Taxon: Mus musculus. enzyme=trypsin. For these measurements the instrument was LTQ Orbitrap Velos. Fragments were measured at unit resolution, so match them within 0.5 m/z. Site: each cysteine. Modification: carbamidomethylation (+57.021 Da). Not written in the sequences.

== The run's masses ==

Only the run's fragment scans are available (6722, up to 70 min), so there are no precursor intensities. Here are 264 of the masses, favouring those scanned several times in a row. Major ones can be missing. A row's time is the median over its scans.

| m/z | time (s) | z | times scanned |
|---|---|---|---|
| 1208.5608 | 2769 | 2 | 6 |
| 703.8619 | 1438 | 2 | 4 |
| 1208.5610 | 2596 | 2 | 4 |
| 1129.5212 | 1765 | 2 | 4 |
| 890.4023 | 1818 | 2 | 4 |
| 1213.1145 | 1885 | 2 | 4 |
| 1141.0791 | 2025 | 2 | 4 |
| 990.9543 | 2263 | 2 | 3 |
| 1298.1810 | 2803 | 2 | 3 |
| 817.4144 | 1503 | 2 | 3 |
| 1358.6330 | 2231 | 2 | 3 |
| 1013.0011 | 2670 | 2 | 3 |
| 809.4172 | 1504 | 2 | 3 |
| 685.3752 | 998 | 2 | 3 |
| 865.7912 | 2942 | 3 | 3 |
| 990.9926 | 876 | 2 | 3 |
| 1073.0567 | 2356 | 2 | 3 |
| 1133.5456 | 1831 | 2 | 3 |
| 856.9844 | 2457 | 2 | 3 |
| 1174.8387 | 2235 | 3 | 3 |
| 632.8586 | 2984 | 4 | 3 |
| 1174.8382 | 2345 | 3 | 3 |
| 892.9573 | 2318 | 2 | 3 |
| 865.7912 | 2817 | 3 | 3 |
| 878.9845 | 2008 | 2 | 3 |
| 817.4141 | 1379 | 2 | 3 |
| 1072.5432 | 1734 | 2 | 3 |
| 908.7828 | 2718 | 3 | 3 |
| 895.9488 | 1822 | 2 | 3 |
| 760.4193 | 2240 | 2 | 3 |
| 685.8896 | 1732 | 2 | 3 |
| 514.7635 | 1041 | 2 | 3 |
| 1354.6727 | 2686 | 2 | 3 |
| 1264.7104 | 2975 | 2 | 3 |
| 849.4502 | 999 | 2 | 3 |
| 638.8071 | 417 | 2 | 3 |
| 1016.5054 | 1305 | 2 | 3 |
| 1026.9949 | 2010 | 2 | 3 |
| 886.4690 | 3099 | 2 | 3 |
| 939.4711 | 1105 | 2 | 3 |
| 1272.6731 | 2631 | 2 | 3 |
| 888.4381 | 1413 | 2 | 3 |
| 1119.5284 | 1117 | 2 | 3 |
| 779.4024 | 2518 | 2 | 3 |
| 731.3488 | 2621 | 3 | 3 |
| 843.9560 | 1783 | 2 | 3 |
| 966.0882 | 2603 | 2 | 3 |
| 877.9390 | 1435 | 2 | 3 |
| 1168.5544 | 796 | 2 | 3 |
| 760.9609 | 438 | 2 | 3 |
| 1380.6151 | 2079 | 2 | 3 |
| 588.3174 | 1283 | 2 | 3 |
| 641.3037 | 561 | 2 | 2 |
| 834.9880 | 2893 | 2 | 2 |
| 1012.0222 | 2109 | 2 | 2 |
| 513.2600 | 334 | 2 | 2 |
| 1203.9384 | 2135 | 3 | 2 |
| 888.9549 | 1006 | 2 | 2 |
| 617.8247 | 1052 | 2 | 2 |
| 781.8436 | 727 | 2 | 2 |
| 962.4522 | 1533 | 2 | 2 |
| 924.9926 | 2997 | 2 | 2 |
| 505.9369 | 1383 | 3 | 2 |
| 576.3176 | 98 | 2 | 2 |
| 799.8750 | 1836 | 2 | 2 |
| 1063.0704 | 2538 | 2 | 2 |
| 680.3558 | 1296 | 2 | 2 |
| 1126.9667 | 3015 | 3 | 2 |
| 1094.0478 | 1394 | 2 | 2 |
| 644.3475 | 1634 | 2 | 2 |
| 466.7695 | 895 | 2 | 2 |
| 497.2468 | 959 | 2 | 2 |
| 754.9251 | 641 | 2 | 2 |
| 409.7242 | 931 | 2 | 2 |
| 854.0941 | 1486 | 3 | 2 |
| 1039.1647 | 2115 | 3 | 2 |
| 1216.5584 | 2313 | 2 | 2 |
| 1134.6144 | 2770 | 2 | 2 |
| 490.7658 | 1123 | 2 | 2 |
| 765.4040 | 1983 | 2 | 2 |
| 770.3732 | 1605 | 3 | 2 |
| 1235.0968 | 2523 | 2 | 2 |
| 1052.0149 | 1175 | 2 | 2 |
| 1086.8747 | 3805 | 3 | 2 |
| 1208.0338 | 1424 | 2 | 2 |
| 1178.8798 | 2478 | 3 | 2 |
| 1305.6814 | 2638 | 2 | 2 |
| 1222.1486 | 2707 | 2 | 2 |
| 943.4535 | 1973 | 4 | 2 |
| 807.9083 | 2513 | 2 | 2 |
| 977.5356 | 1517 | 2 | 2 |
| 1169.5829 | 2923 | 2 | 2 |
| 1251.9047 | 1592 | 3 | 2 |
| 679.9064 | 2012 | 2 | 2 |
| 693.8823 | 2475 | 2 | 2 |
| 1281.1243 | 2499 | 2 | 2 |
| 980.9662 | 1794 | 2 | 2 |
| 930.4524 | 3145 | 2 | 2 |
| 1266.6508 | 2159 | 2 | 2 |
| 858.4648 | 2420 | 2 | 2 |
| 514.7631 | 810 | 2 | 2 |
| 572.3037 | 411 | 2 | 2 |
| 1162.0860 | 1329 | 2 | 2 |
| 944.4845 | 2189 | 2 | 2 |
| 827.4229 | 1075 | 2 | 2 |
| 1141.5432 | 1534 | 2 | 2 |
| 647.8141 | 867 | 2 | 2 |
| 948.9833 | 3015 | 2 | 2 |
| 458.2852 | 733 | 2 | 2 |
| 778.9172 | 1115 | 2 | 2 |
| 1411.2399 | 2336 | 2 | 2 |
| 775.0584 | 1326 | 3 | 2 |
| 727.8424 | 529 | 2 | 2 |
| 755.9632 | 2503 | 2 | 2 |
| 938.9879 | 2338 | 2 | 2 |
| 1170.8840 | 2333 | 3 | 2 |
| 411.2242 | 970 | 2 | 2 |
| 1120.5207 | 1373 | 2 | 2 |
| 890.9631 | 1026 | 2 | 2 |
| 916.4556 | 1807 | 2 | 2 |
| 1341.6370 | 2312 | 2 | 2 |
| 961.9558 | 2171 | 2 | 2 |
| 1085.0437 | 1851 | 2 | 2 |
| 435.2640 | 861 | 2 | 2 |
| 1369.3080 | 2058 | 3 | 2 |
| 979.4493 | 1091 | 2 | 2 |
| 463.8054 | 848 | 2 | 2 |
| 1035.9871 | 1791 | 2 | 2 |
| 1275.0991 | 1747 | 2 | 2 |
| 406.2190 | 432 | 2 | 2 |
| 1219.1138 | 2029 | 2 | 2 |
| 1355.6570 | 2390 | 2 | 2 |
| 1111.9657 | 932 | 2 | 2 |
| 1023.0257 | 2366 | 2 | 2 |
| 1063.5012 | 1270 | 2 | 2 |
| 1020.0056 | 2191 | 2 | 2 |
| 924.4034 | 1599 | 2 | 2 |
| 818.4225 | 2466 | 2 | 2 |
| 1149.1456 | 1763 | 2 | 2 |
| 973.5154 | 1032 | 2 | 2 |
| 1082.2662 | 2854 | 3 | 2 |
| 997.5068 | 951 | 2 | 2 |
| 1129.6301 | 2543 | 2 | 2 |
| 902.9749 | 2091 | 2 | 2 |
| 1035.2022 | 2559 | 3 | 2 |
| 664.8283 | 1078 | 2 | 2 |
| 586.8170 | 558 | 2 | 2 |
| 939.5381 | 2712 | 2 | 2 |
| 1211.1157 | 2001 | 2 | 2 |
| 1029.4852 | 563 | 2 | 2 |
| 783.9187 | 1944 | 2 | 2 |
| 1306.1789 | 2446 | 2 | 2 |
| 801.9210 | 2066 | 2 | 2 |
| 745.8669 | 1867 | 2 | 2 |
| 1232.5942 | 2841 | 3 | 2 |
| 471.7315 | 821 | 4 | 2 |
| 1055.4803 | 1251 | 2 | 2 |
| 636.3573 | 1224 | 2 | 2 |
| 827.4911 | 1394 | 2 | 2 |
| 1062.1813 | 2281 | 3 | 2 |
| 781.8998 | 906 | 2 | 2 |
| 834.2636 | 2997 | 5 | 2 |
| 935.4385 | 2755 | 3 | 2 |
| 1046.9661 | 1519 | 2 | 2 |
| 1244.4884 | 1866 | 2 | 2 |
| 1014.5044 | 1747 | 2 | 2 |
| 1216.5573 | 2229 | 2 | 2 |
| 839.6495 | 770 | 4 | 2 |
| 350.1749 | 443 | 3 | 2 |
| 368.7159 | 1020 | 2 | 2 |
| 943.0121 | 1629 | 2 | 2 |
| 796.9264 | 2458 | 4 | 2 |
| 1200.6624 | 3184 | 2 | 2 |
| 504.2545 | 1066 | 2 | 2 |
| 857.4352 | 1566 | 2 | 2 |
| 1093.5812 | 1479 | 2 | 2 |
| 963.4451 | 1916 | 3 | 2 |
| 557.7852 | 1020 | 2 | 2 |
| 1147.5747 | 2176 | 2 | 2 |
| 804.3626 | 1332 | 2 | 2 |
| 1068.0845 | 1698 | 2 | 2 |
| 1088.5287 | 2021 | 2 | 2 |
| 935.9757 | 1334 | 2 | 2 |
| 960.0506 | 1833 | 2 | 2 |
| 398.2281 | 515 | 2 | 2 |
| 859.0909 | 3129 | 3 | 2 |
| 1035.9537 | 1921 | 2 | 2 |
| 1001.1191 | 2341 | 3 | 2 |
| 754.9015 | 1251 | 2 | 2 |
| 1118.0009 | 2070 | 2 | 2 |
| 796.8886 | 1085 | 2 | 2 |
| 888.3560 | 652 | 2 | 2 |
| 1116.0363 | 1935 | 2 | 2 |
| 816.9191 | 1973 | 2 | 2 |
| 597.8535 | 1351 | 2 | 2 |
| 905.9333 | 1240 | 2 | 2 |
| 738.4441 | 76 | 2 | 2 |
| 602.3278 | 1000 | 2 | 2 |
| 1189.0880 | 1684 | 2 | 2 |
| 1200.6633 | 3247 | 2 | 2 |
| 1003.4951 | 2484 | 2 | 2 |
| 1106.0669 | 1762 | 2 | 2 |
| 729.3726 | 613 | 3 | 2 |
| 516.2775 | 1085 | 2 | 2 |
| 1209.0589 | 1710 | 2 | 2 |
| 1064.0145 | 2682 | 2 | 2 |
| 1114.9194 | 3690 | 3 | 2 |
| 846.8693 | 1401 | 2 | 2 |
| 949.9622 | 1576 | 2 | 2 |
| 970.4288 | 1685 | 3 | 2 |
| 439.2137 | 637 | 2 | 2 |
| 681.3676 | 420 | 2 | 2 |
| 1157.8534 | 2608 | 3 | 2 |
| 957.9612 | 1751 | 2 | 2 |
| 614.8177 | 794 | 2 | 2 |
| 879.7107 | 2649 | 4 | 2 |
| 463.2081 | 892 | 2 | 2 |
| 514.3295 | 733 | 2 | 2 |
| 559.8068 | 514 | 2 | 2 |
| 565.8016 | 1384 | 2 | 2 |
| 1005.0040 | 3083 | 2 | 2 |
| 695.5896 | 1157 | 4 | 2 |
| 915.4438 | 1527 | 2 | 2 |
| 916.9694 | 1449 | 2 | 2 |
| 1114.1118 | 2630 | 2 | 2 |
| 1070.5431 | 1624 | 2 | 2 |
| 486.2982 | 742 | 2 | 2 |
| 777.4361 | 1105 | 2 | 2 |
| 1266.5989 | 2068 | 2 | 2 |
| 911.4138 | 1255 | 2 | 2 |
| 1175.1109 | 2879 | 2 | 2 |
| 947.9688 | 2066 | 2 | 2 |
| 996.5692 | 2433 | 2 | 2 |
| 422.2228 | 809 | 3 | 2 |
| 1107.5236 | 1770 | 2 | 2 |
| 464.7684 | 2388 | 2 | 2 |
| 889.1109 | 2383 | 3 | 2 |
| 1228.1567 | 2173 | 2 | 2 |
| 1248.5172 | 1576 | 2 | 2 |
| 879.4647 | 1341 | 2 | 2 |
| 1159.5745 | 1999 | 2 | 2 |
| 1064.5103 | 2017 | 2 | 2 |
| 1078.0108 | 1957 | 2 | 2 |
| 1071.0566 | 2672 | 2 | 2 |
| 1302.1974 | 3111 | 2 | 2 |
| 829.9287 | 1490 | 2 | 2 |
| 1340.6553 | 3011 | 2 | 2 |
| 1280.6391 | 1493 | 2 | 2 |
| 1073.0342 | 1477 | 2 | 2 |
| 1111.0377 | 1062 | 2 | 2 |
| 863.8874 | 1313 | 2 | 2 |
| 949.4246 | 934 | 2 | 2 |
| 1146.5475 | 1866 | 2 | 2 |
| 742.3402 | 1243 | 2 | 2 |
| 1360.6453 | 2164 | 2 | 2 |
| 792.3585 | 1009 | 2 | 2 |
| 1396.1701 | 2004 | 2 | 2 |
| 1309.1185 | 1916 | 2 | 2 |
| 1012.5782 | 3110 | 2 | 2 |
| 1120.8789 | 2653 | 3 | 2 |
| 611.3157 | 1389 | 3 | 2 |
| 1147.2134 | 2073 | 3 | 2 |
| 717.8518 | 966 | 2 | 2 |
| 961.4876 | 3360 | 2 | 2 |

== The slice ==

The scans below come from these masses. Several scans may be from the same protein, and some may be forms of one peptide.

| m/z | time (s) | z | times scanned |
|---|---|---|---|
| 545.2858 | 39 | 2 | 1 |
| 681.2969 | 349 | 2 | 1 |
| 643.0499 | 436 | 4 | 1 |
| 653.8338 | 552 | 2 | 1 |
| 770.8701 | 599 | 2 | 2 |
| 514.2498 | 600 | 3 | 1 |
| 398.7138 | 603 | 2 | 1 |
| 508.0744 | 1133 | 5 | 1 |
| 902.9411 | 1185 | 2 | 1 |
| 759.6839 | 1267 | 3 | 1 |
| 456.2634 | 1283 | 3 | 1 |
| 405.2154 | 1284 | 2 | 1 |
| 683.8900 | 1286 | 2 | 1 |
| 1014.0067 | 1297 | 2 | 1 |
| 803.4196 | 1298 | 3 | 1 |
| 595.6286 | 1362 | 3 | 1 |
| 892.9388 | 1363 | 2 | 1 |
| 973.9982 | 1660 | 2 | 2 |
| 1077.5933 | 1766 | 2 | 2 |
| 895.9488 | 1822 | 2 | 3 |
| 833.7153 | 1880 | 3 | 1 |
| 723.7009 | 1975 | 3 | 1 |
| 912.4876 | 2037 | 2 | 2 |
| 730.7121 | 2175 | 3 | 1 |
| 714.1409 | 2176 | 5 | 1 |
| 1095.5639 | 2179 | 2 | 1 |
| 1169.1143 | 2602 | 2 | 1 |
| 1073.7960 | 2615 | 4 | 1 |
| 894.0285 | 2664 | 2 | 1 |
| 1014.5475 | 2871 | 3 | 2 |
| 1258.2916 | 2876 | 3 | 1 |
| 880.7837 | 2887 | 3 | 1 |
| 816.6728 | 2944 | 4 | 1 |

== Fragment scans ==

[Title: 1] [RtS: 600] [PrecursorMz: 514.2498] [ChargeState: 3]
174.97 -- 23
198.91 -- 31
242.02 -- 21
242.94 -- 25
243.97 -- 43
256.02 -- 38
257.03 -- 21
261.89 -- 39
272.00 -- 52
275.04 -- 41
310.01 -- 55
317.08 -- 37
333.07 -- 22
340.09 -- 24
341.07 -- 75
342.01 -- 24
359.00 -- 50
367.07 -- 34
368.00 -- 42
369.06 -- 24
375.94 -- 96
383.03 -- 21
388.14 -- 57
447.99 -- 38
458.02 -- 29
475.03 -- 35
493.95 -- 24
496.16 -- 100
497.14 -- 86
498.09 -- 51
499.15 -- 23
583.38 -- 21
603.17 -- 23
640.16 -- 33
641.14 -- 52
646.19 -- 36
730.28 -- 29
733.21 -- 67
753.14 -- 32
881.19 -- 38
Assignments:
261.89: y2
275.04: a3
375.94: y3
458.02: y4-NH3
475.03: y4
583.38: b12(2+)
603.17: y5
640.16: b13(2+)
641.14: b7
What it could be:
  KSSHGSGSPLQVNQD - 90%
Protein: LBH domain containing 1 (Lbhd1, A0A087WPA0)

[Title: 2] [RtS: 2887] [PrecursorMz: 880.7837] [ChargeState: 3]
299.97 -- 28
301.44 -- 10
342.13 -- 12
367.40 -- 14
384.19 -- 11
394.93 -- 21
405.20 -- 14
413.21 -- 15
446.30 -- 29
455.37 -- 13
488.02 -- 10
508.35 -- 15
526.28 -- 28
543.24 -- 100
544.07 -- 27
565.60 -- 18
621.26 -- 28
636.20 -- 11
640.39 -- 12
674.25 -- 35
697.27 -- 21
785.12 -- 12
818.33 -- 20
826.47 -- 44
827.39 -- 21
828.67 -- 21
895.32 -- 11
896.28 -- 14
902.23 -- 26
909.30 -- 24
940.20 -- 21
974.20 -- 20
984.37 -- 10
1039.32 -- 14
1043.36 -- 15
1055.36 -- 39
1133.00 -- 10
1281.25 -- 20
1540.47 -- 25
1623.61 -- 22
Assignments:
299.97: b3
394.93: y7(2+) or b4-H2O
413.21: b4
446.30: y4
508.35: b5-H2O
526.28: b5
543.24: y5
544.07: y5 13C
621.26: b6-H2O
674.25: y6
902.23: y8
940.20: b9
984.37: b18(2+)
1055.36: b10
1623.61: b15
What it could be:
  DLAILLGMLDPVEKDDNNMPVTAR - 99%
Protein: Peroxiredoxin-6 (Prdx6, O08709)

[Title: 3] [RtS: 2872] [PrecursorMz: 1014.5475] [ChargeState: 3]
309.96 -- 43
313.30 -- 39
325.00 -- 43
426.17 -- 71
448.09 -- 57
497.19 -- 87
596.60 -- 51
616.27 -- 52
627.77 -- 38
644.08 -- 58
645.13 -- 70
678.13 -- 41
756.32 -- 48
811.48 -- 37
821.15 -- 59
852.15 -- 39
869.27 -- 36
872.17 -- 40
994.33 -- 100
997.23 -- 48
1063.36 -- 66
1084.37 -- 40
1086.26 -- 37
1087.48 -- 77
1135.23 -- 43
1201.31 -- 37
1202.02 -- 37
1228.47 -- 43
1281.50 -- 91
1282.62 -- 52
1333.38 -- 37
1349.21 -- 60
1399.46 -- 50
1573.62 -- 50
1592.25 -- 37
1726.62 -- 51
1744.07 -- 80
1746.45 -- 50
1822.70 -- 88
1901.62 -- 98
Assignments:
448.09: y3
644.08: y5
821.15: y15(2+)
872.17: b15(2+)
1086.26: b9
1201.31: b10
1333.38: y24(2+)
1399.46: y13
1901.62: b17
What it could be:
  NFDEILRVVDSLQLTGTKPVATPVDWK - 90%
Protein: Peroxiredoxin-6 (Prdx6, O08709)

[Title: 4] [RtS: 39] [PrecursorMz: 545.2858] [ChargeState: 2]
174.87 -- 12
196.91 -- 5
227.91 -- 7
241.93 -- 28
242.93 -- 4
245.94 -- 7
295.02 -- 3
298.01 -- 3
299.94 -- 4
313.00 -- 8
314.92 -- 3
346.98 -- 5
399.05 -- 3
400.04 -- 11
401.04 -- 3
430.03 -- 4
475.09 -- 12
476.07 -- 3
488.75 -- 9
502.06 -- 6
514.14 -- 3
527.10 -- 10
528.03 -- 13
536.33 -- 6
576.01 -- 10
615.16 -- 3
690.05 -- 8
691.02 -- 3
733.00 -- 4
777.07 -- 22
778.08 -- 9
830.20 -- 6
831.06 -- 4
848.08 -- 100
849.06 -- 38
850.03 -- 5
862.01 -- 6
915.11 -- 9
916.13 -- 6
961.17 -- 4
Assignments:
174.87: y1
241.93: b2
295.02: b3-H2O
313.00: b3
346.98: y3
400.04: b4
475.09: y5
476.07: y5 13C
488.75: y10(2+)
514.14: b5
576.01: y6
615.16: b6
690.05: y7
691.02: y7 13C
777.07: y8
778.08: y8 13C
830.20: y9-H2O
848.08: y9
849.06: y9 13C
915.11: b10
916.13: b10 13C
What it could be:
  IKASNTGAGDR - 99%
Protein: Phosducin (Pdc, Q9QW08)

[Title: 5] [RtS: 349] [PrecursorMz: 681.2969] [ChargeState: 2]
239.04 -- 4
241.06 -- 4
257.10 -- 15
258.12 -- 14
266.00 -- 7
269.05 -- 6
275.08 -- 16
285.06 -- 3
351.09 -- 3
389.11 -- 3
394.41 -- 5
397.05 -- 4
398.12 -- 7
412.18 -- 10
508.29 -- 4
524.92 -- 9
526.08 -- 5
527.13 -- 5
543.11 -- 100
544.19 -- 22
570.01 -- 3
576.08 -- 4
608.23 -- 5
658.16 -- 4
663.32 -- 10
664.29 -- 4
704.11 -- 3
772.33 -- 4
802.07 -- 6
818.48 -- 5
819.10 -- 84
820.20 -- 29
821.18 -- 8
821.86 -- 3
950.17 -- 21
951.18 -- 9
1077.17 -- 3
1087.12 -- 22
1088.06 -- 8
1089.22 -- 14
Assignments:
257.10: a2 or y2-H2O
275.08: y2
285.06: b2
412.18: y3
524.92: y4-H2O
543.11: y4
544.19: y4 13C
576.08: b4
658.16: y5
704.11: b5
802.07: b6-NH3
819.10: b6
820.20: b6 13C
950.17: b7
951.18: b7 13C
1077.17: y8
1087.12: b8
1088.06: b8 13C
What it could be:
  RQCMQDMHQK - 99%
Protein: Phosducin (Pdc, Q9QW08)

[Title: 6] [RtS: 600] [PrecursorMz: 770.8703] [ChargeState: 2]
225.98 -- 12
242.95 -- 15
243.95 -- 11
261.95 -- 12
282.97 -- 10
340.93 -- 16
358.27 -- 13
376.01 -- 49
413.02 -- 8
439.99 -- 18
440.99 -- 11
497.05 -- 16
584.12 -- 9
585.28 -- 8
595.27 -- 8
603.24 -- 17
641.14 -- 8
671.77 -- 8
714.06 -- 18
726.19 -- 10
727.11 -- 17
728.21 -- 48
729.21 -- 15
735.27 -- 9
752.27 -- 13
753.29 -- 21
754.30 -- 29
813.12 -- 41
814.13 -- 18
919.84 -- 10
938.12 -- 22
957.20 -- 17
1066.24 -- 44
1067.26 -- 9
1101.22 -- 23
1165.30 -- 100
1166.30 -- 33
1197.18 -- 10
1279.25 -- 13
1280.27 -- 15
Same neutral mass as scan 1, at another charge and at about the same time. Shared peaks include that scan's b7, y2, y3 and y5.
Assignments:
261.95: y2
376.01: y3
413.02: b9(2+)
439.99: b4
497.05: b5
584.12: b6
603.24: y5
641.14: b7
728.21: b8
729.21: b8 13C
813.12: y7
814.13: y7 13C
938.12: b10
957.20: y9
1066.24: b11
1067.26: b11 13C
1101.22: y11
1165.30: b12
1166.30: b12 13C
1279.25: b13
What it could be:
  KSSHGSGSPLQVNQD - 99%
Protein: LBH domain containing 1 (Lbhd1, A0A087WPA0)

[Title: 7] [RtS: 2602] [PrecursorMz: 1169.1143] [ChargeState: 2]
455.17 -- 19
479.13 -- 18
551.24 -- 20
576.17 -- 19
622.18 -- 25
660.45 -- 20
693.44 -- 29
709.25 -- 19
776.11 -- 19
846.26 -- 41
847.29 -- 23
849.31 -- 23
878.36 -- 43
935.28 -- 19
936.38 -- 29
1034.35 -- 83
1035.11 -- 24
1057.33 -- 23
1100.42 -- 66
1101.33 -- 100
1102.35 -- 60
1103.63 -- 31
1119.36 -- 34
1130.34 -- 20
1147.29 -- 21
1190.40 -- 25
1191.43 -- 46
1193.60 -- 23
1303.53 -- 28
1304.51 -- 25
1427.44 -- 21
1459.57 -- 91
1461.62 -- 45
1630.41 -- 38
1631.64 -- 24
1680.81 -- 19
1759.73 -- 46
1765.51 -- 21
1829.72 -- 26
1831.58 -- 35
Assignments:
551.24: a6
846.26: y7
847.29: y7 13C
878.36: b9
935.28: b10
1034.35: b11
1101.33: y9-H2O
1102.35: y9-H2O 13C
1119.36: y9
1190.40: y10
1303.53: y11
1304.51: y11 13C
1459.57: y13
1829.72: y17
What it could be:
  VSHALAEGLGVIACIGEKLDER - 90%
Protein: Triosephosphate isomerase (Tpi1, P17751)

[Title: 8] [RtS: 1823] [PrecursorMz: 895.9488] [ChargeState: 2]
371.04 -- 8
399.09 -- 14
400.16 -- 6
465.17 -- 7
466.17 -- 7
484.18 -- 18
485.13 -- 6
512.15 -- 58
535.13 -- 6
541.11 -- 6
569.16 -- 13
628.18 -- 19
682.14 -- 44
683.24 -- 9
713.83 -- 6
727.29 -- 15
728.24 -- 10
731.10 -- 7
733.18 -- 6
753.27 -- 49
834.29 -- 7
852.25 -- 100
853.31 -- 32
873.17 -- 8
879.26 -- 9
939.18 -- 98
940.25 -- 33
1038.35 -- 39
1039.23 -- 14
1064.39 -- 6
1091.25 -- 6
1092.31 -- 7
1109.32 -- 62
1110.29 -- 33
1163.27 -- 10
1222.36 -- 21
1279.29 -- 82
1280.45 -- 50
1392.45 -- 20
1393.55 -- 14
Assignments:
371.04: a4
399.09: b4
465.17: y4
484.18: a5
512.15: b5
541.11: a6
569.16: b6
628.18: y5
682.14: b7
683.24: b7 13C
727.29: y6
753.27: b8
834.29: b9-H2O
852.25: b9
853.31: b9 13C
939.18: y8
940.25: y8 13C
1038.35: y9
1039.23: y9 13C
1064.39: b11
1091.25: y10-H2O
1092.31: y10-NH3
1109.32: y10
1110.29: y10 13C
1163.27: b12
1222.36: y11
1279.29: y12
1280.45: y12 13C
1392.45: y13
1393.55: y13 13C
What it could be:
  GFGHIGIAVPDVYSACK - 99%
Protein: Lactoylglutathione lyase (Glo1, Q9CPU0)

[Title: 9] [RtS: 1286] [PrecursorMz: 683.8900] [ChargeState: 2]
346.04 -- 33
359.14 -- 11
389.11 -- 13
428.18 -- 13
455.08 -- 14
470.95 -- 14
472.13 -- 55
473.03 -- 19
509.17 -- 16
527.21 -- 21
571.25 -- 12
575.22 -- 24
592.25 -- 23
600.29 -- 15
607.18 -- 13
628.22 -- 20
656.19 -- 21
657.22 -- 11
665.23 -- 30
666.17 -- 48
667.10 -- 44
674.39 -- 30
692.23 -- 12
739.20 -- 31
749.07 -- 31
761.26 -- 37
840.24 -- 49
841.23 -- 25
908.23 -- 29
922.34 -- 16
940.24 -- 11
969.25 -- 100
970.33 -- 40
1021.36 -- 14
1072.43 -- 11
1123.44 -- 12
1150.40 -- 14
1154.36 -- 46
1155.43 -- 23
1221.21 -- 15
Assignments:
346.04: y4
428.18: y5-NH3
509.17: b5-H2O
527.21: b5
575.22: y6-NH3 or b11(2+)
592.25: y6
628.22: b6
739.20: y7
840.24: y8
841.23: y8 13C
922.34: b8
969.25: y9
970.33: y9 13C
1021.36: b9
1154.36: y11
1155.43: y11 13C
What it could be:
  LVGKETFFVGAAK - 99%
Protein: Fas apoptotic inhibitory molecule 1 (Faim, Q9WUD8)

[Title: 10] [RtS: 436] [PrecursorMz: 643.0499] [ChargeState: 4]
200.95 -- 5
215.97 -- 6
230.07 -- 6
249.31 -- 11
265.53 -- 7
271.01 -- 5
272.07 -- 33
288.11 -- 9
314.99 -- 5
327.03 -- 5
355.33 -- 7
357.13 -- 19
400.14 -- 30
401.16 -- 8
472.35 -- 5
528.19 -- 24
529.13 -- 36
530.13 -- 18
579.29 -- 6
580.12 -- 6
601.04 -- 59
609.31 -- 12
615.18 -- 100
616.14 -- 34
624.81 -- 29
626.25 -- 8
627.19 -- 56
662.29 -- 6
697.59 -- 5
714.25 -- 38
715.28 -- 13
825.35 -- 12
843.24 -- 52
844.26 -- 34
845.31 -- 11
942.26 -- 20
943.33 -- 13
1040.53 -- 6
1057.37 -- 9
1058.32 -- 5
Assignments:
271.01: b2
272.07: y2
400.14: y3
401.16: y3 13C
528.19: y4
529.13: b4 or y9(2+)
615.18: y5
616.14: y5 13C
662.29: y11(2+)
714.25: y6
715.28: y6 13C
825.35: y7-H2O
843.24: b7 or y7
942.26: y15(2+) or y8
1057.37: y9
1058.32: y9 13C
What it could be:
  NREETGRCEDHQDVEVSQKPR - 99%
Protein: LBH domain containing 1 (Lbhd1, A0A087WPA0)

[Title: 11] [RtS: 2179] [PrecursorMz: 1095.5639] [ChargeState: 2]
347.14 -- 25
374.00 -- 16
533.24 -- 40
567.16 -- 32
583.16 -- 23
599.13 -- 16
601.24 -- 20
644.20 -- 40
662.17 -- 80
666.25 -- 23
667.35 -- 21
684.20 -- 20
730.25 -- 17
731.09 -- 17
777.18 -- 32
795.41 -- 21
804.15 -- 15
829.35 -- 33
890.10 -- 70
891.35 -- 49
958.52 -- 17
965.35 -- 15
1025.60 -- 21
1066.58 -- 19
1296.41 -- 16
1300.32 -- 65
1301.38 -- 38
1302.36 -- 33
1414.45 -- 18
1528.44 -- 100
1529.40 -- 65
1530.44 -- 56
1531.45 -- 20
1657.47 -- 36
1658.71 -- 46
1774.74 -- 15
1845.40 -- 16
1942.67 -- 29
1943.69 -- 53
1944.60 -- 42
Assignments:
347.14: y3
533.24: y4
583.16: b6
662.17: y5
666.25: b7-H2O
684.20: b7
777.18: y6
795.41: b8-NH3 or y13-H2O(2+)
804.15: y13(2+)
829.35: b15(2+)
890.10: y7
1025.60: b10
1300.32: b12
1301.38: b12 13C
1528.44: b14
1529.40: b14 13C
1657.47: b15
1942.67: b17
What it could be:
  VISGILTQGRCDIDEWVTK - 99%
Protein: Retinoschisin (Rs1, Q9Z1L4)

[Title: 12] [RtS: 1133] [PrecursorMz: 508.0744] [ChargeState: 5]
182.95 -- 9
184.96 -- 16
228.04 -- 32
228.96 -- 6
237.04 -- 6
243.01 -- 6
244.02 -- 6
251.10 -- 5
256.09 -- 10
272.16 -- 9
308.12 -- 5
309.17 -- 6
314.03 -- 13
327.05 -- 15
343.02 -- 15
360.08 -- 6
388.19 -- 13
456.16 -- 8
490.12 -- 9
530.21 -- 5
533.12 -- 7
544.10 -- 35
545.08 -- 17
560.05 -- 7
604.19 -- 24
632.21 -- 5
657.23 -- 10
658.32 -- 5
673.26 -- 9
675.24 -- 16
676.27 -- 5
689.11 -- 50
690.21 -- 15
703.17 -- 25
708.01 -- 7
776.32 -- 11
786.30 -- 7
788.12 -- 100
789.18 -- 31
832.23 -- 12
Assignments:
251.10: b2
360.08: a3
388.19: y3
544.10: b5
545.08: b5 13C
604.19: y5
657.23: b6
675.24: y6
676.27: y6 13C
776.32: y7
786.30: b7
What it could be:
  IHHGVIEDKQPETYLTATDLKK - 90%
Protein: Interphotoreceptor matrix proteoglycan 1 (Impg1, Q8R1W8)

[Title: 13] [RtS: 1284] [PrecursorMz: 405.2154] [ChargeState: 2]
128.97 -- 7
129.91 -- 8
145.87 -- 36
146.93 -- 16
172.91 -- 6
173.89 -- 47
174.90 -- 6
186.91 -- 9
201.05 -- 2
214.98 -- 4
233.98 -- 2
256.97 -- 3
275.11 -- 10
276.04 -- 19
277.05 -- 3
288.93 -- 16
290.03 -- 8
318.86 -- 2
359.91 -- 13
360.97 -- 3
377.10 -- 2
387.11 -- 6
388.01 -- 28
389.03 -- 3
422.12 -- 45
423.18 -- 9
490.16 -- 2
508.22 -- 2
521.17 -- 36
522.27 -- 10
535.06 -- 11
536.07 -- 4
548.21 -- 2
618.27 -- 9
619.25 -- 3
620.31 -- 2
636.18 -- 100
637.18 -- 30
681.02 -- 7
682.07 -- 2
Assignments: no assignments
What it could be: no peptide assigned

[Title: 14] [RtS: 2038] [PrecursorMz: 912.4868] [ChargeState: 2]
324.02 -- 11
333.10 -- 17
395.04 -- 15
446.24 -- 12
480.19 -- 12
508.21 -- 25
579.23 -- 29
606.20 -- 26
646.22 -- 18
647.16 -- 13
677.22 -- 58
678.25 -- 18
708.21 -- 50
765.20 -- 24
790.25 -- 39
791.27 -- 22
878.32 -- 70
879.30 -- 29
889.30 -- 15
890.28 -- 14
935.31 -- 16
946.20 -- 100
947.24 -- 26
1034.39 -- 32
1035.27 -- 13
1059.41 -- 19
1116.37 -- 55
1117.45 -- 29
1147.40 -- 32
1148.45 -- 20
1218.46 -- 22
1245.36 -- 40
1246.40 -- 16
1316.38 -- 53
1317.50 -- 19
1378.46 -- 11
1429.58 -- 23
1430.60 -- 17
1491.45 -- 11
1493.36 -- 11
Against scan 7, the neutral mass is about 513.25 Da lighter. Shared peaks include that scan's b9, b10 and b11. Shifted by that mass: that scan's y7 to 333.10 (y3 here), y9 to 606.20 (y5 here), y10 to 677.22 (y6 here), y11 to 790.25 (y7 here), y13 to 946.20 (y9 here).
Assignments:
324.02: b3
333.10: y3
395.04: b4
446.24: y4
480.19: a5
508.21: b5
579.23: b6
606.20: y5
677.22: y6
678.25: y6 13C
708.21: b7
765.20: b8
790.25: y7
791.27: y7 13C
878.32: b9
879.30: b9 13C
889.30: y8
935.31: b10
946.20: y9
947.24: y9 13C
1034.39: b11
1035.27: b11 13C
1059.41: y10
1116.37: y11
1117.45: y11 13C
1147.40: b12
1148.45: b12 13C
1218.46: b13
1245.36: y12
1246.40: y12 13C
1316.38: y13
1317.50: y13 13C
1378.46: b14
1429.58: y14
1430.60: y14 13C
1491.45: b15
What it could be:
  VSHALAEGLGVIACIGEK - 99%
Protein: Triosephosphate isomerase (Tpi1, P17751)

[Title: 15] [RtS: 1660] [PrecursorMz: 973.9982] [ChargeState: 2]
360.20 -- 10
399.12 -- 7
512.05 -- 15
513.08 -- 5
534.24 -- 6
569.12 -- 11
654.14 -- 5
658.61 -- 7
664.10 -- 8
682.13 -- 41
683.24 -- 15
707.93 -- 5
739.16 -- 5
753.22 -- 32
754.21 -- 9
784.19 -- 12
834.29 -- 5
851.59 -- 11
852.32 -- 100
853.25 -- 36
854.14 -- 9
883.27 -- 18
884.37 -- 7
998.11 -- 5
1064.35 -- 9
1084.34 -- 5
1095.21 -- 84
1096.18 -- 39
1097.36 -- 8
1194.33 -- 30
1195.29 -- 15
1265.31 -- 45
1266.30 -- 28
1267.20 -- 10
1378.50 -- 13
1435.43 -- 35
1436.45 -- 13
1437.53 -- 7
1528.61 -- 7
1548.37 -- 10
Relative to scan 8, this peptide measures about 156.10 Da heavier. Recurring here: that scan's b4, b5, b6, b7, b8, b9 and b11. Moved by the same mass: scan 8's y5 to 784.19 (y6 here), y6 to 883.27 (y7 here), y8 to 1095.21 (y9 here), y9 to 1194.33 (y10 here), y10 to 1265.31 (y11 here).
Assignments:
399.12: b4
512.05: b5
513.08: b5 13C
534.24: y4
569.12: b6
654.14: a7
664.10: b7-H2O
682.13: b7
683.24: b7 13C
753.22: b8
754.21: b8 13C
784.19: y6
834.29: b9-H2O
852.32: b9
853.25: b9 13C
883.27: y7
884.37: y7 13C
998.11: y8
1064.35: b11
1095.21: y9
1096.18: y9 13C
1194.33: y10
1195.29: y10 13C
1265.31: y11
1266.30: y11 13C
1378.50: y12
1435.43: y13
1436.45: y13 13C
What it could be:
  GFGHIGIAVPDVYSACKR - 99%
Protein: Lactoylglutathione lyase (Glo1, Q9CPU0)

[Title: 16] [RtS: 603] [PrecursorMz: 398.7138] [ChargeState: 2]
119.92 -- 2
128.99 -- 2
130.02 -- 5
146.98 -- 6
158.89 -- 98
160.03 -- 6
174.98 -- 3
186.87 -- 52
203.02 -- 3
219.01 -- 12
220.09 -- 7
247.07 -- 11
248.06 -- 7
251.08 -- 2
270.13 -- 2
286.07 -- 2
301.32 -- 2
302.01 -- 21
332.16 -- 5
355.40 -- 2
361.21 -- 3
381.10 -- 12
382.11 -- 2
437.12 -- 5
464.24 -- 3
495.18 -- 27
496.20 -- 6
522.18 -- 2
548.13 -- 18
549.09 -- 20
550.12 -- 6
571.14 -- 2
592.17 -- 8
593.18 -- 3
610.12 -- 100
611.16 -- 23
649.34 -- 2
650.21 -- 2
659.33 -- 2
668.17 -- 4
Assignments: no assignments
What it could be: not identified

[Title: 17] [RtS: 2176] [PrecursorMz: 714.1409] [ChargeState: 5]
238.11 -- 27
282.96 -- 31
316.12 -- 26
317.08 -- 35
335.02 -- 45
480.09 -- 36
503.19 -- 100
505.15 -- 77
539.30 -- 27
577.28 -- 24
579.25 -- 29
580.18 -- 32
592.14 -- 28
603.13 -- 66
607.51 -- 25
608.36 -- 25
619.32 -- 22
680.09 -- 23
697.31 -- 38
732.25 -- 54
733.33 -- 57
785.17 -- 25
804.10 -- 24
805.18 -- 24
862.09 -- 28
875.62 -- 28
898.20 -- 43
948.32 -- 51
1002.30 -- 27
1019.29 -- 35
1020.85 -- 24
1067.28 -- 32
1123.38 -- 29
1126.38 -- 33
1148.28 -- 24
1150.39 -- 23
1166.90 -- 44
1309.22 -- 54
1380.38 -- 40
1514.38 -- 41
Assignments: no assignments
What it could be: no confident match

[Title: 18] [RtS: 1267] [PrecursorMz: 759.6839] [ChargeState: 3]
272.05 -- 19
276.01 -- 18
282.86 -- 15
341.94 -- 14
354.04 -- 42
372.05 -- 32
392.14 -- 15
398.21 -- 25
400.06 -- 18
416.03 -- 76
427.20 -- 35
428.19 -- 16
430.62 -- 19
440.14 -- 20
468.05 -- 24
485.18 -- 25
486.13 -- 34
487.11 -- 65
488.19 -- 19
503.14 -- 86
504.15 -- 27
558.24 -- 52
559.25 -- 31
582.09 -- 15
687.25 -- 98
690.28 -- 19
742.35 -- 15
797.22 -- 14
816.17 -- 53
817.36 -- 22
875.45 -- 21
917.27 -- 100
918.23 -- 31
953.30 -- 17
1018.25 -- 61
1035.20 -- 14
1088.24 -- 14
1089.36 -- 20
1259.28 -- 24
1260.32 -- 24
Assignments:
354.04: b4-H2O
372.05: b4
398.21: y4-H2O
416.03: y4
487.11: y5
488.19: y5 13C
503.14: b5
504.15: b5 13C
558.24: y6
582.09: b6-H2O
687.25: y7
816.17: y8
817.36: y8 13C
917.27: y9
918.23: y9 13C
953.30: y18(2+)
1018.25: y10
1089.36: b10
1259.28: b12
1260.32: b12 13C
What it could be:
  ADGQMPDDMKGITTEEAAPTAK - 90%
Protein: Rhodopsin kinase GRK1 (Grk1, Q9WVL4)

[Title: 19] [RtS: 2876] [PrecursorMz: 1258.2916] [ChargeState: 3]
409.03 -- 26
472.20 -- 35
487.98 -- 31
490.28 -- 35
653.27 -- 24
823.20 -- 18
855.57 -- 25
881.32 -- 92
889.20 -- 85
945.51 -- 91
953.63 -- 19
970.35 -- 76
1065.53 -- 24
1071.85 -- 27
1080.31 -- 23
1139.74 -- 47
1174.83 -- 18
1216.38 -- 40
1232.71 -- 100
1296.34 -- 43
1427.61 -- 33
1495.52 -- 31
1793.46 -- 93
Assignments:
472.20: y4-H2O
490.28: y4
653.27: y5
881.32: y7
889.20: b16(2+)
1065.53: y9
1296.34: y11
What it could be:
  VTTIVVNIYEDGVRGCDALNSSLACLAVEYPM(+15.99)VK - 60%
Protein: Phosducin (Pdc, Q9QW08), if the peptide is right

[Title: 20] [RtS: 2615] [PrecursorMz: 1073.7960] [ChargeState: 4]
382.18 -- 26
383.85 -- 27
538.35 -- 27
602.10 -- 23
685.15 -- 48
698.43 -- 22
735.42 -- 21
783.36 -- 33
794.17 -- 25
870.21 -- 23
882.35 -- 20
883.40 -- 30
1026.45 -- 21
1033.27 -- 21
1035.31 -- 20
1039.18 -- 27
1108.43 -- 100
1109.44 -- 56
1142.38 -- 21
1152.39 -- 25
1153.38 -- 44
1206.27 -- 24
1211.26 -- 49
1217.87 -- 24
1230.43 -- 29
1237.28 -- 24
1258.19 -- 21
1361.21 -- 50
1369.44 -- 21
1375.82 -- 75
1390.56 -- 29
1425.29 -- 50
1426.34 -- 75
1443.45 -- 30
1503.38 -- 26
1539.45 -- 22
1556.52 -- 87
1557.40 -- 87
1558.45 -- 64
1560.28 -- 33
Assignments:
538.35: y4
685.15: y5
883.40: y7
1033.27: y18(2+)
1108.43: y10
1109.44: y10 13C
1142.38: b11
1375.82: y13
1425.29: y26(2+)
1443.45: b14
1556.52: b15
1557.40: b15 13C
What it could be:
  AMAALTDHPYASLTLPDDAASDCLFLRPGLPGATPFLLHR - 60%
Protein: Putative hydrolase DDAH2 (Ddah2, Q99LD8), if the peptide is right

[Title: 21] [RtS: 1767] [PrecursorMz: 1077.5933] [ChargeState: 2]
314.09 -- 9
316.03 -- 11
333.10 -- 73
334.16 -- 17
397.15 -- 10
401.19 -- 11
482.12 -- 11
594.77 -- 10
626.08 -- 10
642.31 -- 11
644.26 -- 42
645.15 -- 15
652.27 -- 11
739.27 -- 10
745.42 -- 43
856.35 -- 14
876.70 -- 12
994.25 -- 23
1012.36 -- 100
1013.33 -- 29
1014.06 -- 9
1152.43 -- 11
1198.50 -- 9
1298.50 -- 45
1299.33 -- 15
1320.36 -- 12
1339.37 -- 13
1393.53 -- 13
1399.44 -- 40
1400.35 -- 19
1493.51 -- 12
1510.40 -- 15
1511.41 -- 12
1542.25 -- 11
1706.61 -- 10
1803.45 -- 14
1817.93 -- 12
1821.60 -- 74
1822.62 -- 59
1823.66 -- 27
Relative to scan 3, this peptide measures about 887.45 Da lighter. The peaks in common include that scan's y5 and y13. Shifted by that mass: that scan's b10 to 314.09 (b3 here).
Assignments:
314.09: b3
316.03: y2-NH3
333.10: y2
401.19: b4
626.08: y5-H2O
642.31: b6
644.26: y5
645.15: y5 13C
745.42: y6
856.35: b8
994.25: y9-H2O
1012.36: y9
1013.33: y9 13C
1298.50: y12
1299.33: y12 13C
1399.44: y13
1400.35: y13 13C
1706.61: b17
1821.60: b18
1822.62: b18 13C
What it could be:
  VVDSLQLTGTKPVATPVDWK - 99%
Protein: Peroxiredoxin-6 (Prdx6, O08709)

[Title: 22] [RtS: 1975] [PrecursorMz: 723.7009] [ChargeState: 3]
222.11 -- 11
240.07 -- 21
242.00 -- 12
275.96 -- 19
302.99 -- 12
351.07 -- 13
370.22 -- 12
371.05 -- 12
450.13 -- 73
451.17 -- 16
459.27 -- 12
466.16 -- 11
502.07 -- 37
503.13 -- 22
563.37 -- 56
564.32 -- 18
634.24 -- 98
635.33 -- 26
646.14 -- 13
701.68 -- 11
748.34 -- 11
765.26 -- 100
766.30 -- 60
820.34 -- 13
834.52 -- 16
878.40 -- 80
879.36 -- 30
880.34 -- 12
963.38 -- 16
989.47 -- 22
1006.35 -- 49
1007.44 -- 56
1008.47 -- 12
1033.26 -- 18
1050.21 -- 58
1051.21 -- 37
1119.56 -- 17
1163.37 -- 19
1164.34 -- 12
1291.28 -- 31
Assignments:
240.07: b2-H2O
302.99: y2
450.13: y3
451.17: y3 13C
502.07: b4
563.37: y4
564.32: y4 13C
634.24: y5
635.33: y5 13C
646.14: b6
748.34: y6-NH3
765.26: y6
766.30: y6 13C
820.34: b8
834.52: y15(2+)
878.40: y7
879.36: y7 13C
989.47: y8-NH3 or b18-NH3(2+)
1006.35: y8
1033.26: b10-NH3
1050.21: b10
1051.21: b10 13C
1119.56: y9
1163.37: b11
1164.34: b11 13C
1291.28: b12
What it could be:
  KEEDGSSSTEIQLMAIFKR - 99%
Protein: Interphotoreceptor matrix proteoglycan 1 (Impg1, Q8R1W8)

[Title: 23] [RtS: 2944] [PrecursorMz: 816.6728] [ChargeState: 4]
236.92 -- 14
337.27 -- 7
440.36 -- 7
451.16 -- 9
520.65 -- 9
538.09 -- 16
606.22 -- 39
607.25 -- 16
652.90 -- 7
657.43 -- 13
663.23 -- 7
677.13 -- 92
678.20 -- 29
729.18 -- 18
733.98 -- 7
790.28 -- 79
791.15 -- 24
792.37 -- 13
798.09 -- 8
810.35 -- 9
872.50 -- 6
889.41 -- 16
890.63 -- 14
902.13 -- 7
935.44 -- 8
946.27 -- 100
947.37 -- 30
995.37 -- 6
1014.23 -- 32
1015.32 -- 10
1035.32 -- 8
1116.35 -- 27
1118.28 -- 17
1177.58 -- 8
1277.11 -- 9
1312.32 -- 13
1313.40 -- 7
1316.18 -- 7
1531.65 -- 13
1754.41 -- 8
Compared with scan 14, the neutral mass is about 1439.70 Da heavier. The peaks in common include scan 14's y5, y6, y7, y8, y9 and y11.
Assignments:
236.92: b2
451.16: b8(2+)
606.22: y5
607.25: y5 13C
677.13: y6
678.20: y6 13C
790.28: y7
791.15: y7 13C
810.35: y16-H2O(2+)
889.41: y8
946.27: y9
947.37: y9 13C
1014.23: b9
1015.32: b9 13C
1116.35: y11
1312.32: b12
1313.40: b12 13C
What it could be:
  HVFGESDELIGQKVSHALAEGLGVIACIGEK - 90%
Protein: Triosephosphate isomerase (Tpi1, P17751)

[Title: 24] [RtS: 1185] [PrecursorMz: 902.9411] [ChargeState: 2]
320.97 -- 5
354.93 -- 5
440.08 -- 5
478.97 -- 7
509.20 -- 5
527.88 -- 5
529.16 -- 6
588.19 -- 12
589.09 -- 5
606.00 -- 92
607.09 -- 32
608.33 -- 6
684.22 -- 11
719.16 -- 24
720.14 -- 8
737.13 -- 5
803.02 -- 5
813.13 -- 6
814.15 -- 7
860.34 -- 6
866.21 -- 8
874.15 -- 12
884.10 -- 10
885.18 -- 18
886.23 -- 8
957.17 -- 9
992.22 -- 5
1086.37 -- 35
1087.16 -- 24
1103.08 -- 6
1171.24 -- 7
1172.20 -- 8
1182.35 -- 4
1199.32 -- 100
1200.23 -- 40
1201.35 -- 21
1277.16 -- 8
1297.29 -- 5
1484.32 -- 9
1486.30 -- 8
Assignments:
320.97: y3
478.97: b9(2+)
527.88: b5
606.00: y6
607.09: y6 13C
684.22: b6
719.16: y7
720.14: y7 13C
737.13: y14-H2O(2+)
813.13: b7
957.17: b9
992.22: y10
1086.37: b10
1171.24: a11
1182.35: b11-NH3
1199.32: b11
1200.23: b11 13C
1484.32: b14
What it could be:
  LEAVDREGSELPGMSSK - 99%
Protein: Interphotoreceptor matrix proteoglycan 1 (Impg1, Q8R1W8)

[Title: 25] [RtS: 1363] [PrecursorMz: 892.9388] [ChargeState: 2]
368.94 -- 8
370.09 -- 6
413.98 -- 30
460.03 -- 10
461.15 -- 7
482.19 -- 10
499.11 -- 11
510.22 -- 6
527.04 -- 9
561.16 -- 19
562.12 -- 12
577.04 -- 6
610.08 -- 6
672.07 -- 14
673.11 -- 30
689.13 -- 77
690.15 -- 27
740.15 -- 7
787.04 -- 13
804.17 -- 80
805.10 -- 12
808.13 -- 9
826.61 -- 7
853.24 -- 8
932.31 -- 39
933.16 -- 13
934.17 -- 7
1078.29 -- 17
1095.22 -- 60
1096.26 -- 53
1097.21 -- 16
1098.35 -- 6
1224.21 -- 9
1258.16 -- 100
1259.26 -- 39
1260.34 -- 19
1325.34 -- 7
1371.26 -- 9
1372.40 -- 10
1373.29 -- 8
Assignments:
413.98: b3
460.03: y4
499.11: a4
510.22: b4-NH3
527.04: b4
561.16: y5
672.07: b5-H2O or y6-NH3
673.11: b5-NH3
689.13: y6
787.04: y7-NH3
804.17: y7
805.10: y7 13C
853.24: b6
932.31: y8
933.16: y8 13C
1078.29: b8-H2O or y9-NH3
1095.22: y9
1224.21: b9
1258.16: y10
1259.26: y10 13C
1325.34: b10
1371.26: y11
1372.40: y11 13C
What it could be:
  LNWIYYKDQTGNNR - 99%
Protein: Retinoschisin (Rs1, Q9Z1L4)

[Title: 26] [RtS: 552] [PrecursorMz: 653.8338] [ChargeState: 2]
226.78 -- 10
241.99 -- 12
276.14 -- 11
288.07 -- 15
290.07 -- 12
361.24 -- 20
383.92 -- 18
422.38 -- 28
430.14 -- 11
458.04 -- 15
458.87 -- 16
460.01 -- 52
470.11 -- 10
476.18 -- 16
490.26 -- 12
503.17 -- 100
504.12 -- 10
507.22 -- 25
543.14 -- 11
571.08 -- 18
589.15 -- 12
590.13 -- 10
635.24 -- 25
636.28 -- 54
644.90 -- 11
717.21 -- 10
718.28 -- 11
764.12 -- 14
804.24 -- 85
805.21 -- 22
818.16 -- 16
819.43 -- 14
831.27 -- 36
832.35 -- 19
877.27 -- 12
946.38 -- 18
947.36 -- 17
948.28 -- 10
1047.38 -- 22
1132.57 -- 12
Assignments:
241.99: b3-H2O
290.07: y2
361.24: y3 or b4
458.04: b5-H2O
476.18: b5
571.08: b6-H2O
589.15: b6
644.90: parent-H2O(2+)
717.21: b7
718.28: y6
818.16: b8
831.27: y7
832.35: y7 13C
946.38: y8 or b9
1047.38: y9
1132.57: b11
What it could be:
  TSATDLQTKADR - 99%
Protein: 3'(2'),5'-bisphosphate nucleotidase 1 (Bpnt1, Q9Z0S1)

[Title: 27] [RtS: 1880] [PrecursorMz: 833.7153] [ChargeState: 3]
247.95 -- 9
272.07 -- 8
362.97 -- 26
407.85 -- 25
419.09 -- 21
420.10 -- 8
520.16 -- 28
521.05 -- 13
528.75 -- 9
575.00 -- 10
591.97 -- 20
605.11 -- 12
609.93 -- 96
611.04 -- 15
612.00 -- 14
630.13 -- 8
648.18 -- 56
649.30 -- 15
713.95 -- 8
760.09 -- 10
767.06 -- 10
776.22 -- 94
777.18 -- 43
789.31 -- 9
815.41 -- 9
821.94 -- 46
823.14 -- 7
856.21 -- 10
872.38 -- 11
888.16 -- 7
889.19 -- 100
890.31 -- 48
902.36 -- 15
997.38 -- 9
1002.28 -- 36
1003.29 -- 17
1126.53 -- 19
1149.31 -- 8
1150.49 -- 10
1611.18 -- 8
Assignments:
247.95: b2
407.85: b3
419.09: y3
420.10: y3 13C
520.16: y4
521.05: y4 13C
575.00: y9(2+)
591.97: b5-H2O
609.93: b5
611.04: b5 13C
630.13: y5-H2O
648.18: y5
649.30: y5 13C
776.22: y6
777.18: y6 13C
821.94: b7
823.14: b7 13C
872.38: y7-NH3
889.19: y7
890.31: y7 13C
1002.28: y8
1003.29: y8 13C
1126.53: y19(2+)
1149.31: y9
What it could be:
  SCCSDPDPSTKDFLLQQTMLR - 99%
Protein: Lactoylglutathione lyase (Glo1, Q9CPU0)

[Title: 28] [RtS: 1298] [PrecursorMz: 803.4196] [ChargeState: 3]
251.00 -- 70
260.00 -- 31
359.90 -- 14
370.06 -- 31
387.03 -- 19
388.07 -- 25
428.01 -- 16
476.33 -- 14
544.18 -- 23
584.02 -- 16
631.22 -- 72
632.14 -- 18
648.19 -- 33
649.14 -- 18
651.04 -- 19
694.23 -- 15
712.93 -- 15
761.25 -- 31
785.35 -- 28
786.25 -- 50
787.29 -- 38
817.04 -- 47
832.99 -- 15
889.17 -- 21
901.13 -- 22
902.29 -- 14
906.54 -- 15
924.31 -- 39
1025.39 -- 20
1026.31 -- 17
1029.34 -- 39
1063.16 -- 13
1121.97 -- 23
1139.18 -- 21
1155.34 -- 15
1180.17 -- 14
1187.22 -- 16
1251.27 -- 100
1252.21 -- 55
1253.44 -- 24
Compared with scan 12, the neutral mass is about 128.10 Da lighter. The peaks in common include that scan's b2, b5 and b7. Moved by the same mass: that scan's y3 to 260.00 (y2 here), y7 to 648.19 (y6 here).
Assignments:
251.00: b2
260.00: y2
370.06: b3-H2O
388.07: b3
544.18: b5
648.19: y6
649.14: y6 13C
761.25: y7
786.25: b7
924.31: y8
1025.39: y9
1029.34: b9
What it could be:
  IHHGVIEDKQPETYLTATDLK - 99%
Protein: Interphotoreceptor matrix proteoglycan 1 (Impg1, Q8R1W8)

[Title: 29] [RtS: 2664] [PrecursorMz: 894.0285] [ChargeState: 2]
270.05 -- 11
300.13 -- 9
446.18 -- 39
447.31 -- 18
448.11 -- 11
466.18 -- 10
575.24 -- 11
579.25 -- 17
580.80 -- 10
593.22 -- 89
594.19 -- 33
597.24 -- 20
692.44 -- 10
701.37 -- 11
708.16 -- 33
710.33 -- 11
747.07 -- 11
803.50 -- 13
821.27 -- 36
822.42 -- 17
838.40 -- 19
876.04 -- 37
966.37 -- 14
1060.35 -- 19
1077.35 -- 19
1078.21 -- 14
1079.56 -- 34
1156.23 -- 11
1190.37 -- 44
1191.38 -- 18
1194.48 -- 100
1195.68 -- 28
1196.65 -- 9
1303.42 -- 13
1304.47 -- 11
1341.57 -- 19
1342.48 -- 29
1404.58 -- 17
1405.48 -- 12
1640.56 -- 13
Assignments:
270.05: b3
446.18: y4
466.18: b5-H2O
575.24: y5-H2O
579.25: b6-H2O
593.22: y5
594.19: y5 13C
597.24: b6
692.44: b7-H2O
708.16: y6
710.33: b7
821.27: y7
822.42: y7 13C
838.40: b8
966.37: b9
1060.35: y9-NH3
1077.35: y9
1078.21: y9 13C
1079.56: b10
1190.37: y10
1191.38: y10 13C
1194.48: b11
1195.68: b11 13C
1303.42: y11
1304.47: y11 13C
1341.57: b12
1404.58: y12
1405.48: y12 13C
1640.56: b15
What it could be:
  VLGLTLLQKLDFPAMK - 99%
Protein: Lactoylglutathione lyase (Glo1, Q9CPU0)

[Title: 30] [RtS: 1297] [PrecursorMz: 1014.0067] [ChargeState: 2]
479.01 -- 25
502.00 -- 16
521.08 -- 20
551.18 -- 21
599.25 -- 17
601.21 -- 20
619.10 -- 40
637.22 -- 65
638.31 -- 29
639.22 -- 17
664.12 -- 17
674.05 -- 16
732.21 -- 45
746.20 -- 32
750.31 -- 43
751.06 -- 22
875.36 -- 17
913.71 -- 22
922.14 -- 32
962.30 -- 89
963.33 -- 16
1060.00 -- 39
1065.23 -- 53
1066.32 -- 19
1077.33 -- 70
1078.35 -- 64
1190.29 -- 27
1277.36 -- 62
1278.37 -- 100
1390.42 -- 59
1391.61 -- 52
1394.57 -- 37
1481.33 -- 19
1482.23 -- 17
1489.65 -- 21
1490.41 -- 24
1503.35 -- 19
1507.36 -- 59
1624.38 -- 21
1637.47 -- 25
Assignments:
502.00: y4-H2O
619.10: b6-H2O
637.22: b6
638.31: b6 13C
732.21: b7-H2O
750.31: b7
875.36: y7
922.14: y16(2+)
962.30: y8
963.33: y8 13C
1065.23: b10
1066.32: b10 13C
1077.33: y9
1190.29: y10
1277.36: y11
1390.42: y12
1391.61: y12 13C
1394.57: b13
1489.65: b14-H2O
1490.41: b14-NH3
1503.35: y13
1507.36: b14
What it could be:
  SPDSHLLSLDSNKIESER - 99%
Protein: Interphotoreceptor matrix proteoglycan 1 (Impg1, Q8R1W8)

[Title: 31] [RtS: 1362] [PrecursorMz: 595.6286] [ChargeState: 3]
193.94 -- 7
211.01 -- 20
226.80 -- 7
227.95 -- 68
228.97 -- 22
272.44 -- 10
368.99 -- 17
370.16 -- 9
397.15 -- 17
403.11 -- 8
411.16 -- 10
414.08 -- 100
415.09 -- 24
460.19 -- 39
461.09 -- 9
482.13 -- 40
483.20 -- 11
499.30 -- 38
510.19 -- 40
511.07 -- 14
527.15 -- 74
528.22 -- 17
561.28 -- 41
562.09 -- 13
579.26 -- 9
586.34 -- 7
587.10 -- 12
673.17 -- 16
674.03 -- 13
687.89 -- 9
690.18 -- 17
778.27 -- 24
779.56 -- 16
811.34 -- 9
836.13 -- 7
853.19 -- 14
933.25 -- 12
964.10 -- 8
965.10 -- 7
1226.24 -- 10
Same neutral mass as scan 25, in a different charge state and at about the same time. Shared peaks include that scan's b3, b4, b6, y4 and y5.
Assignments:
211.01: b2-NH3
227.95: b2
397.15: b3-NH3
403.11: y3
414.08: b3
415.09: b3 13C
460.19: y4
461.09: y4 13C
482.13: b7-H2O(2+)
510.19: b4-NH3
511.07: b4-NH3 13C
527.15: b4
528.22: b4 13C
561.28: y5
562.09: y5 13C
673.17: b5-NH3
690.18: b5
779.56: y12(2+)
853.19: b6
What it could be:
  LNWIYYKDQTGNNR - 99%
Protein: Retinoschisin (Rs1, Q9Z1L4)

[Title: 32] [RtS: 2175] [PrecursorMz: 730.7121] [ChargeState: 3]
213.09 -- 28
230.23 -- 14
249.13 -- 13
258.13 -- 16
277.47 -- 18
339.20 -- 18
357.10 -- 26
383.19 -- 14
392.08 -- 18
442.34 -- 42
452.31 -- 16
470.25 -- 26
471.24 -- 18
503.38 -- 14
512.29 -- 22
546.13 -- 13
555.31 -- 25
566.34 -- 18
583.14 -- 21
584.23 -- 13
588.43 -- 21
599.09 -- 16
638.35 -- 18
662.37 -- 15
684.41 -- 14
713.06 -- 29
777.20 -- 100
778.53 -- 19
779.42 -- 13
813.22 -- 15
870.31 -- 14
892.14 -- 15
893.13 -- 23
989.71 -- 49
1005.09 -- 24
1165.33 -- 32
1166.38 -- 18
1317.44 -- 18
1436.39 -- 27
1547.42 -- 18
The same neutral mass as scan 11, in a different charge state and at about the same time. Shared peaks include that scan's b7, y5 and y6.
Assignments:
213.09: b2
357.10: b4
470.25: b5
555.31: a6
583.14: b6 or y9(2+)
662.37: y5
684.41: b7
777.20: y6
989.71: y17(2+)
1005.09: y8
1165.33: y9
1166.38: y9 13C
What it could be:
  VISGILTQGRCDIDEWVTK - 99%
Protein: Retinoschisin (Rs1, Q9Z1L4)

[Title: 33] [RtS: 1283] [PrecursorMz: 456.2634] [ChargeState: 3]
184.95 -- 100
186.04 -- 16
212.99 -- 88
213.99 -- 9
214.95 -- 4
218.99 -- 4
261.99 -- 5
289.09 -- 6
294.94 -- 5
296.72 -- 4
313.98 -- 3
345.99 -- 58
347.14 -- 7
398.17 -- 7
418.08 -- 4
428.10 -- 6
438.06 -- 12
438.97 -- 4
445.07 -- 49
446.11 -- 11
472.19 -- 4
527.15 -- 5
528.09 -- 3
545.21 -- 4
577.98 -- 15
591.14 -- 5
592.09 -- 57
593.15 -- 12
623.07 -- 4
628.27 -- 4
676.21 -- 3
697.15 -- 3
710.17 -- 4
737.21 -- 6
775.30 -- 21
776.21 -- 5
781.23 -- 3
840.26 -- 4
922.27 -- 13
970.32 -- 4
The same neutral mass as scan 9, at another charge and at about the same time. The peaks in common include that scan's b5, b6, b8, y4, y6 and y8.
Assignments:
184.95: a2
212.99: b2
289.09: y3
296.72: y6(2+)
345.99: y4
398.17: b4
428.10: y5-NH3
445.07: y5
446.11: y5 13C
527.15: b5
577.98: y11(2+)
592.09: y6
593.15: y6 13C
628.27: b6
775.30: b7
776.21: b7 13C
840.26: y8
922.27: b8
What it could be:
  LVGKETFFVGAAK - 99%
Protein: Fas apoptotic inhibitory molecule 1 (Faim, Q9WUD8)

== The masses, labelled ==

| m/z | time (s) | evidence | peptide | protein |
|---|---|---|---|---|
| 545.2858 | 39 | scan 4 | IKASNTGAGDR | Pdc |
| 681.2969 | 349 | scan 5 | RQCMQDMHQK | Pdc |
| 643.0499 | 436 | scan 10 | NREETGRCEDHQDVEVSQKPR | Lbhd1 |
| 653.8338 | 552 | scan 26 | TSATDLQTKADR | Bpnt1 |
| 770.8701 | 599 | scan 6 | KSSHGSGSPLQVNQD | Lbhd1 |
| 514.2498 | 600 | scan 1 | KSSHGSGSPLQVNQD | Lbhd1 |
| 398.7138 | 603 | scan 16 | unassigned | - |
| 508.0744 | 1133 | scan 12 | IHHGVIEDKQPETYLTATDLKK | Impg1 |
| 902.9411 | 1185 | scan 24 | LEAVDREGSELPGMSSK | Impg1 |
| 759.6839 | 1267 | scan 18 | ADGQMPDDMKGITTEEAAPTAK | Grk1 |
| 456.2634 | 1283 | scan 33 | LVGKETFFVGAAK | Faim |
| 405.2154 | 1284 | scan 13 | unassigned | - |
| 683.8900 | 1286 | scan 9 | LVGKETFFVGAAK | Faim |
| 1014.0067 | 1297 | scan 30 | SPDSHLLSLDSNKIESER | Impg1 |
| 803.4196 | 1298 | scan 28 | IHHGVIEDKQPETYLTATDLK | Impg1 |
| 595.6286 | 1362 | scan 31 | LNWIYYKDQTGNNR | Rs1 |
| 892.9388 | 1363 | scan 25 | LNWIYYKDQTGNNR | Rs1 |
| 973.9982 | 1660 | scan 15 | GFGHIGIAVPDVYSACKR | Glo1 |
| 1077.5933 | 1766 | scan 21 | VVDSLQLTGTKPVATPVDWK | Prdx6 |
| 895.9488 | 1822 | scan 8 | GFGHIGIAVPDVYSACK | Glo1 |
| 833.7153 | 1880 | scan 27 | SCCSDPDPSTKDFLLQQTMLR | Glo1 |
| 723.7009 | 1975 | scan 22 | KEEDGSSSTEIQLMAIFKR | Impg1 |
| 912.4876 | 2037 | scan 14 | VSHALAEGLGVIACIGEK | Tpi1 |
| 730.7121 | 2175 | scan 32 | VISGILTQGRCDIDEWVTK | Rs1 |
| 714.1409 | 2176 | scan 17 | unassigned | - |
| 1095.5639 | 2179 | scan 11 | VISGILTQGRCDIDEWVTK | Rs1 |
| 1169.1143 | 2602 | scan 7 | VSHALAEGLGVIACIGEKLDER | Tpi1 |
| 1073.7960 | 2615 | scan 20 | AMAALTDHPYASLTLPDDAASDCLFLRPGLPGATPFLLHR (uncertain) | Ddah2, if the peptide is right |
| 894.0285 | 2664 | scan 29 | VLGLTLLQKLDFPAMK | Glo1 |
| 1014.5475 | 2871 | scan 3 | NFDEILRVVDSLQLTGTKPVATPVDWK | Prdx6 |
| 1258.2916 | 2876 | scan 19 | VTTIVVNIYEDGVRGCDALNSSLACLAVEYPM(+15.99)VK (uncertain) | Pdc, if the peptide is right |
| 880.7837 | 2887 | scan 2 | DLAILLGMLDPVEKDDNNMPVTAR | Prdx6 |
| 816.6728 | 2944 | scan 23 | HVFGESDELIGQKVSHALAEGLGVIACIGEK | Tpi1 |

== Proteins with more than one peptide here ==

- Scans 1, 6 and 10: 2 peptides of LBH domain containing 1 (Lbhd1, A0A087WPA0). These scans cover residues 36-56 and 245-259 of its 259 residues.
- Scans 2, 3 and 21: 3 peptides of Peroxiredoxin-6 (Prdx6, O08709). These scans cover residues 109-132 and 156-182 of its 224 residues.
- Scans 4 and 5: 2 peptides of Phosducin (Pdc, Q9QW08). These scans cover residues 93-102 and 168-178 of its 244 residues. Scan 19 may belong here too.
- Scans 7, 14 and 23: 3 peptides of Triosephosphate isomerase (Tpi1, P17751). These scans cover residues 101-135 of its 249 residues.
- Scans 8, 15, 27 and 29: 4 peptides of Lactoylglutathione lyase (Glo1, Q9CPU0). These scans cover residues 18-38, 52-67 and 124-141 of its 184 residues.
- Scans 11, 25, 31 and 32: 2 peptides of Retinoschisin (Rs1, Q9Z1L4). These scans cover residues 132-150 and 161-174 of its 224 residues.
- Scans 12, 22, 24, 28 and 30: 5 peptides of Interphotoreceptor matrix proteoglycan 1 (Impg1, Q8R1W8). These scans cover residues 295-313, 320-359 and 419-435 of its 798 residues.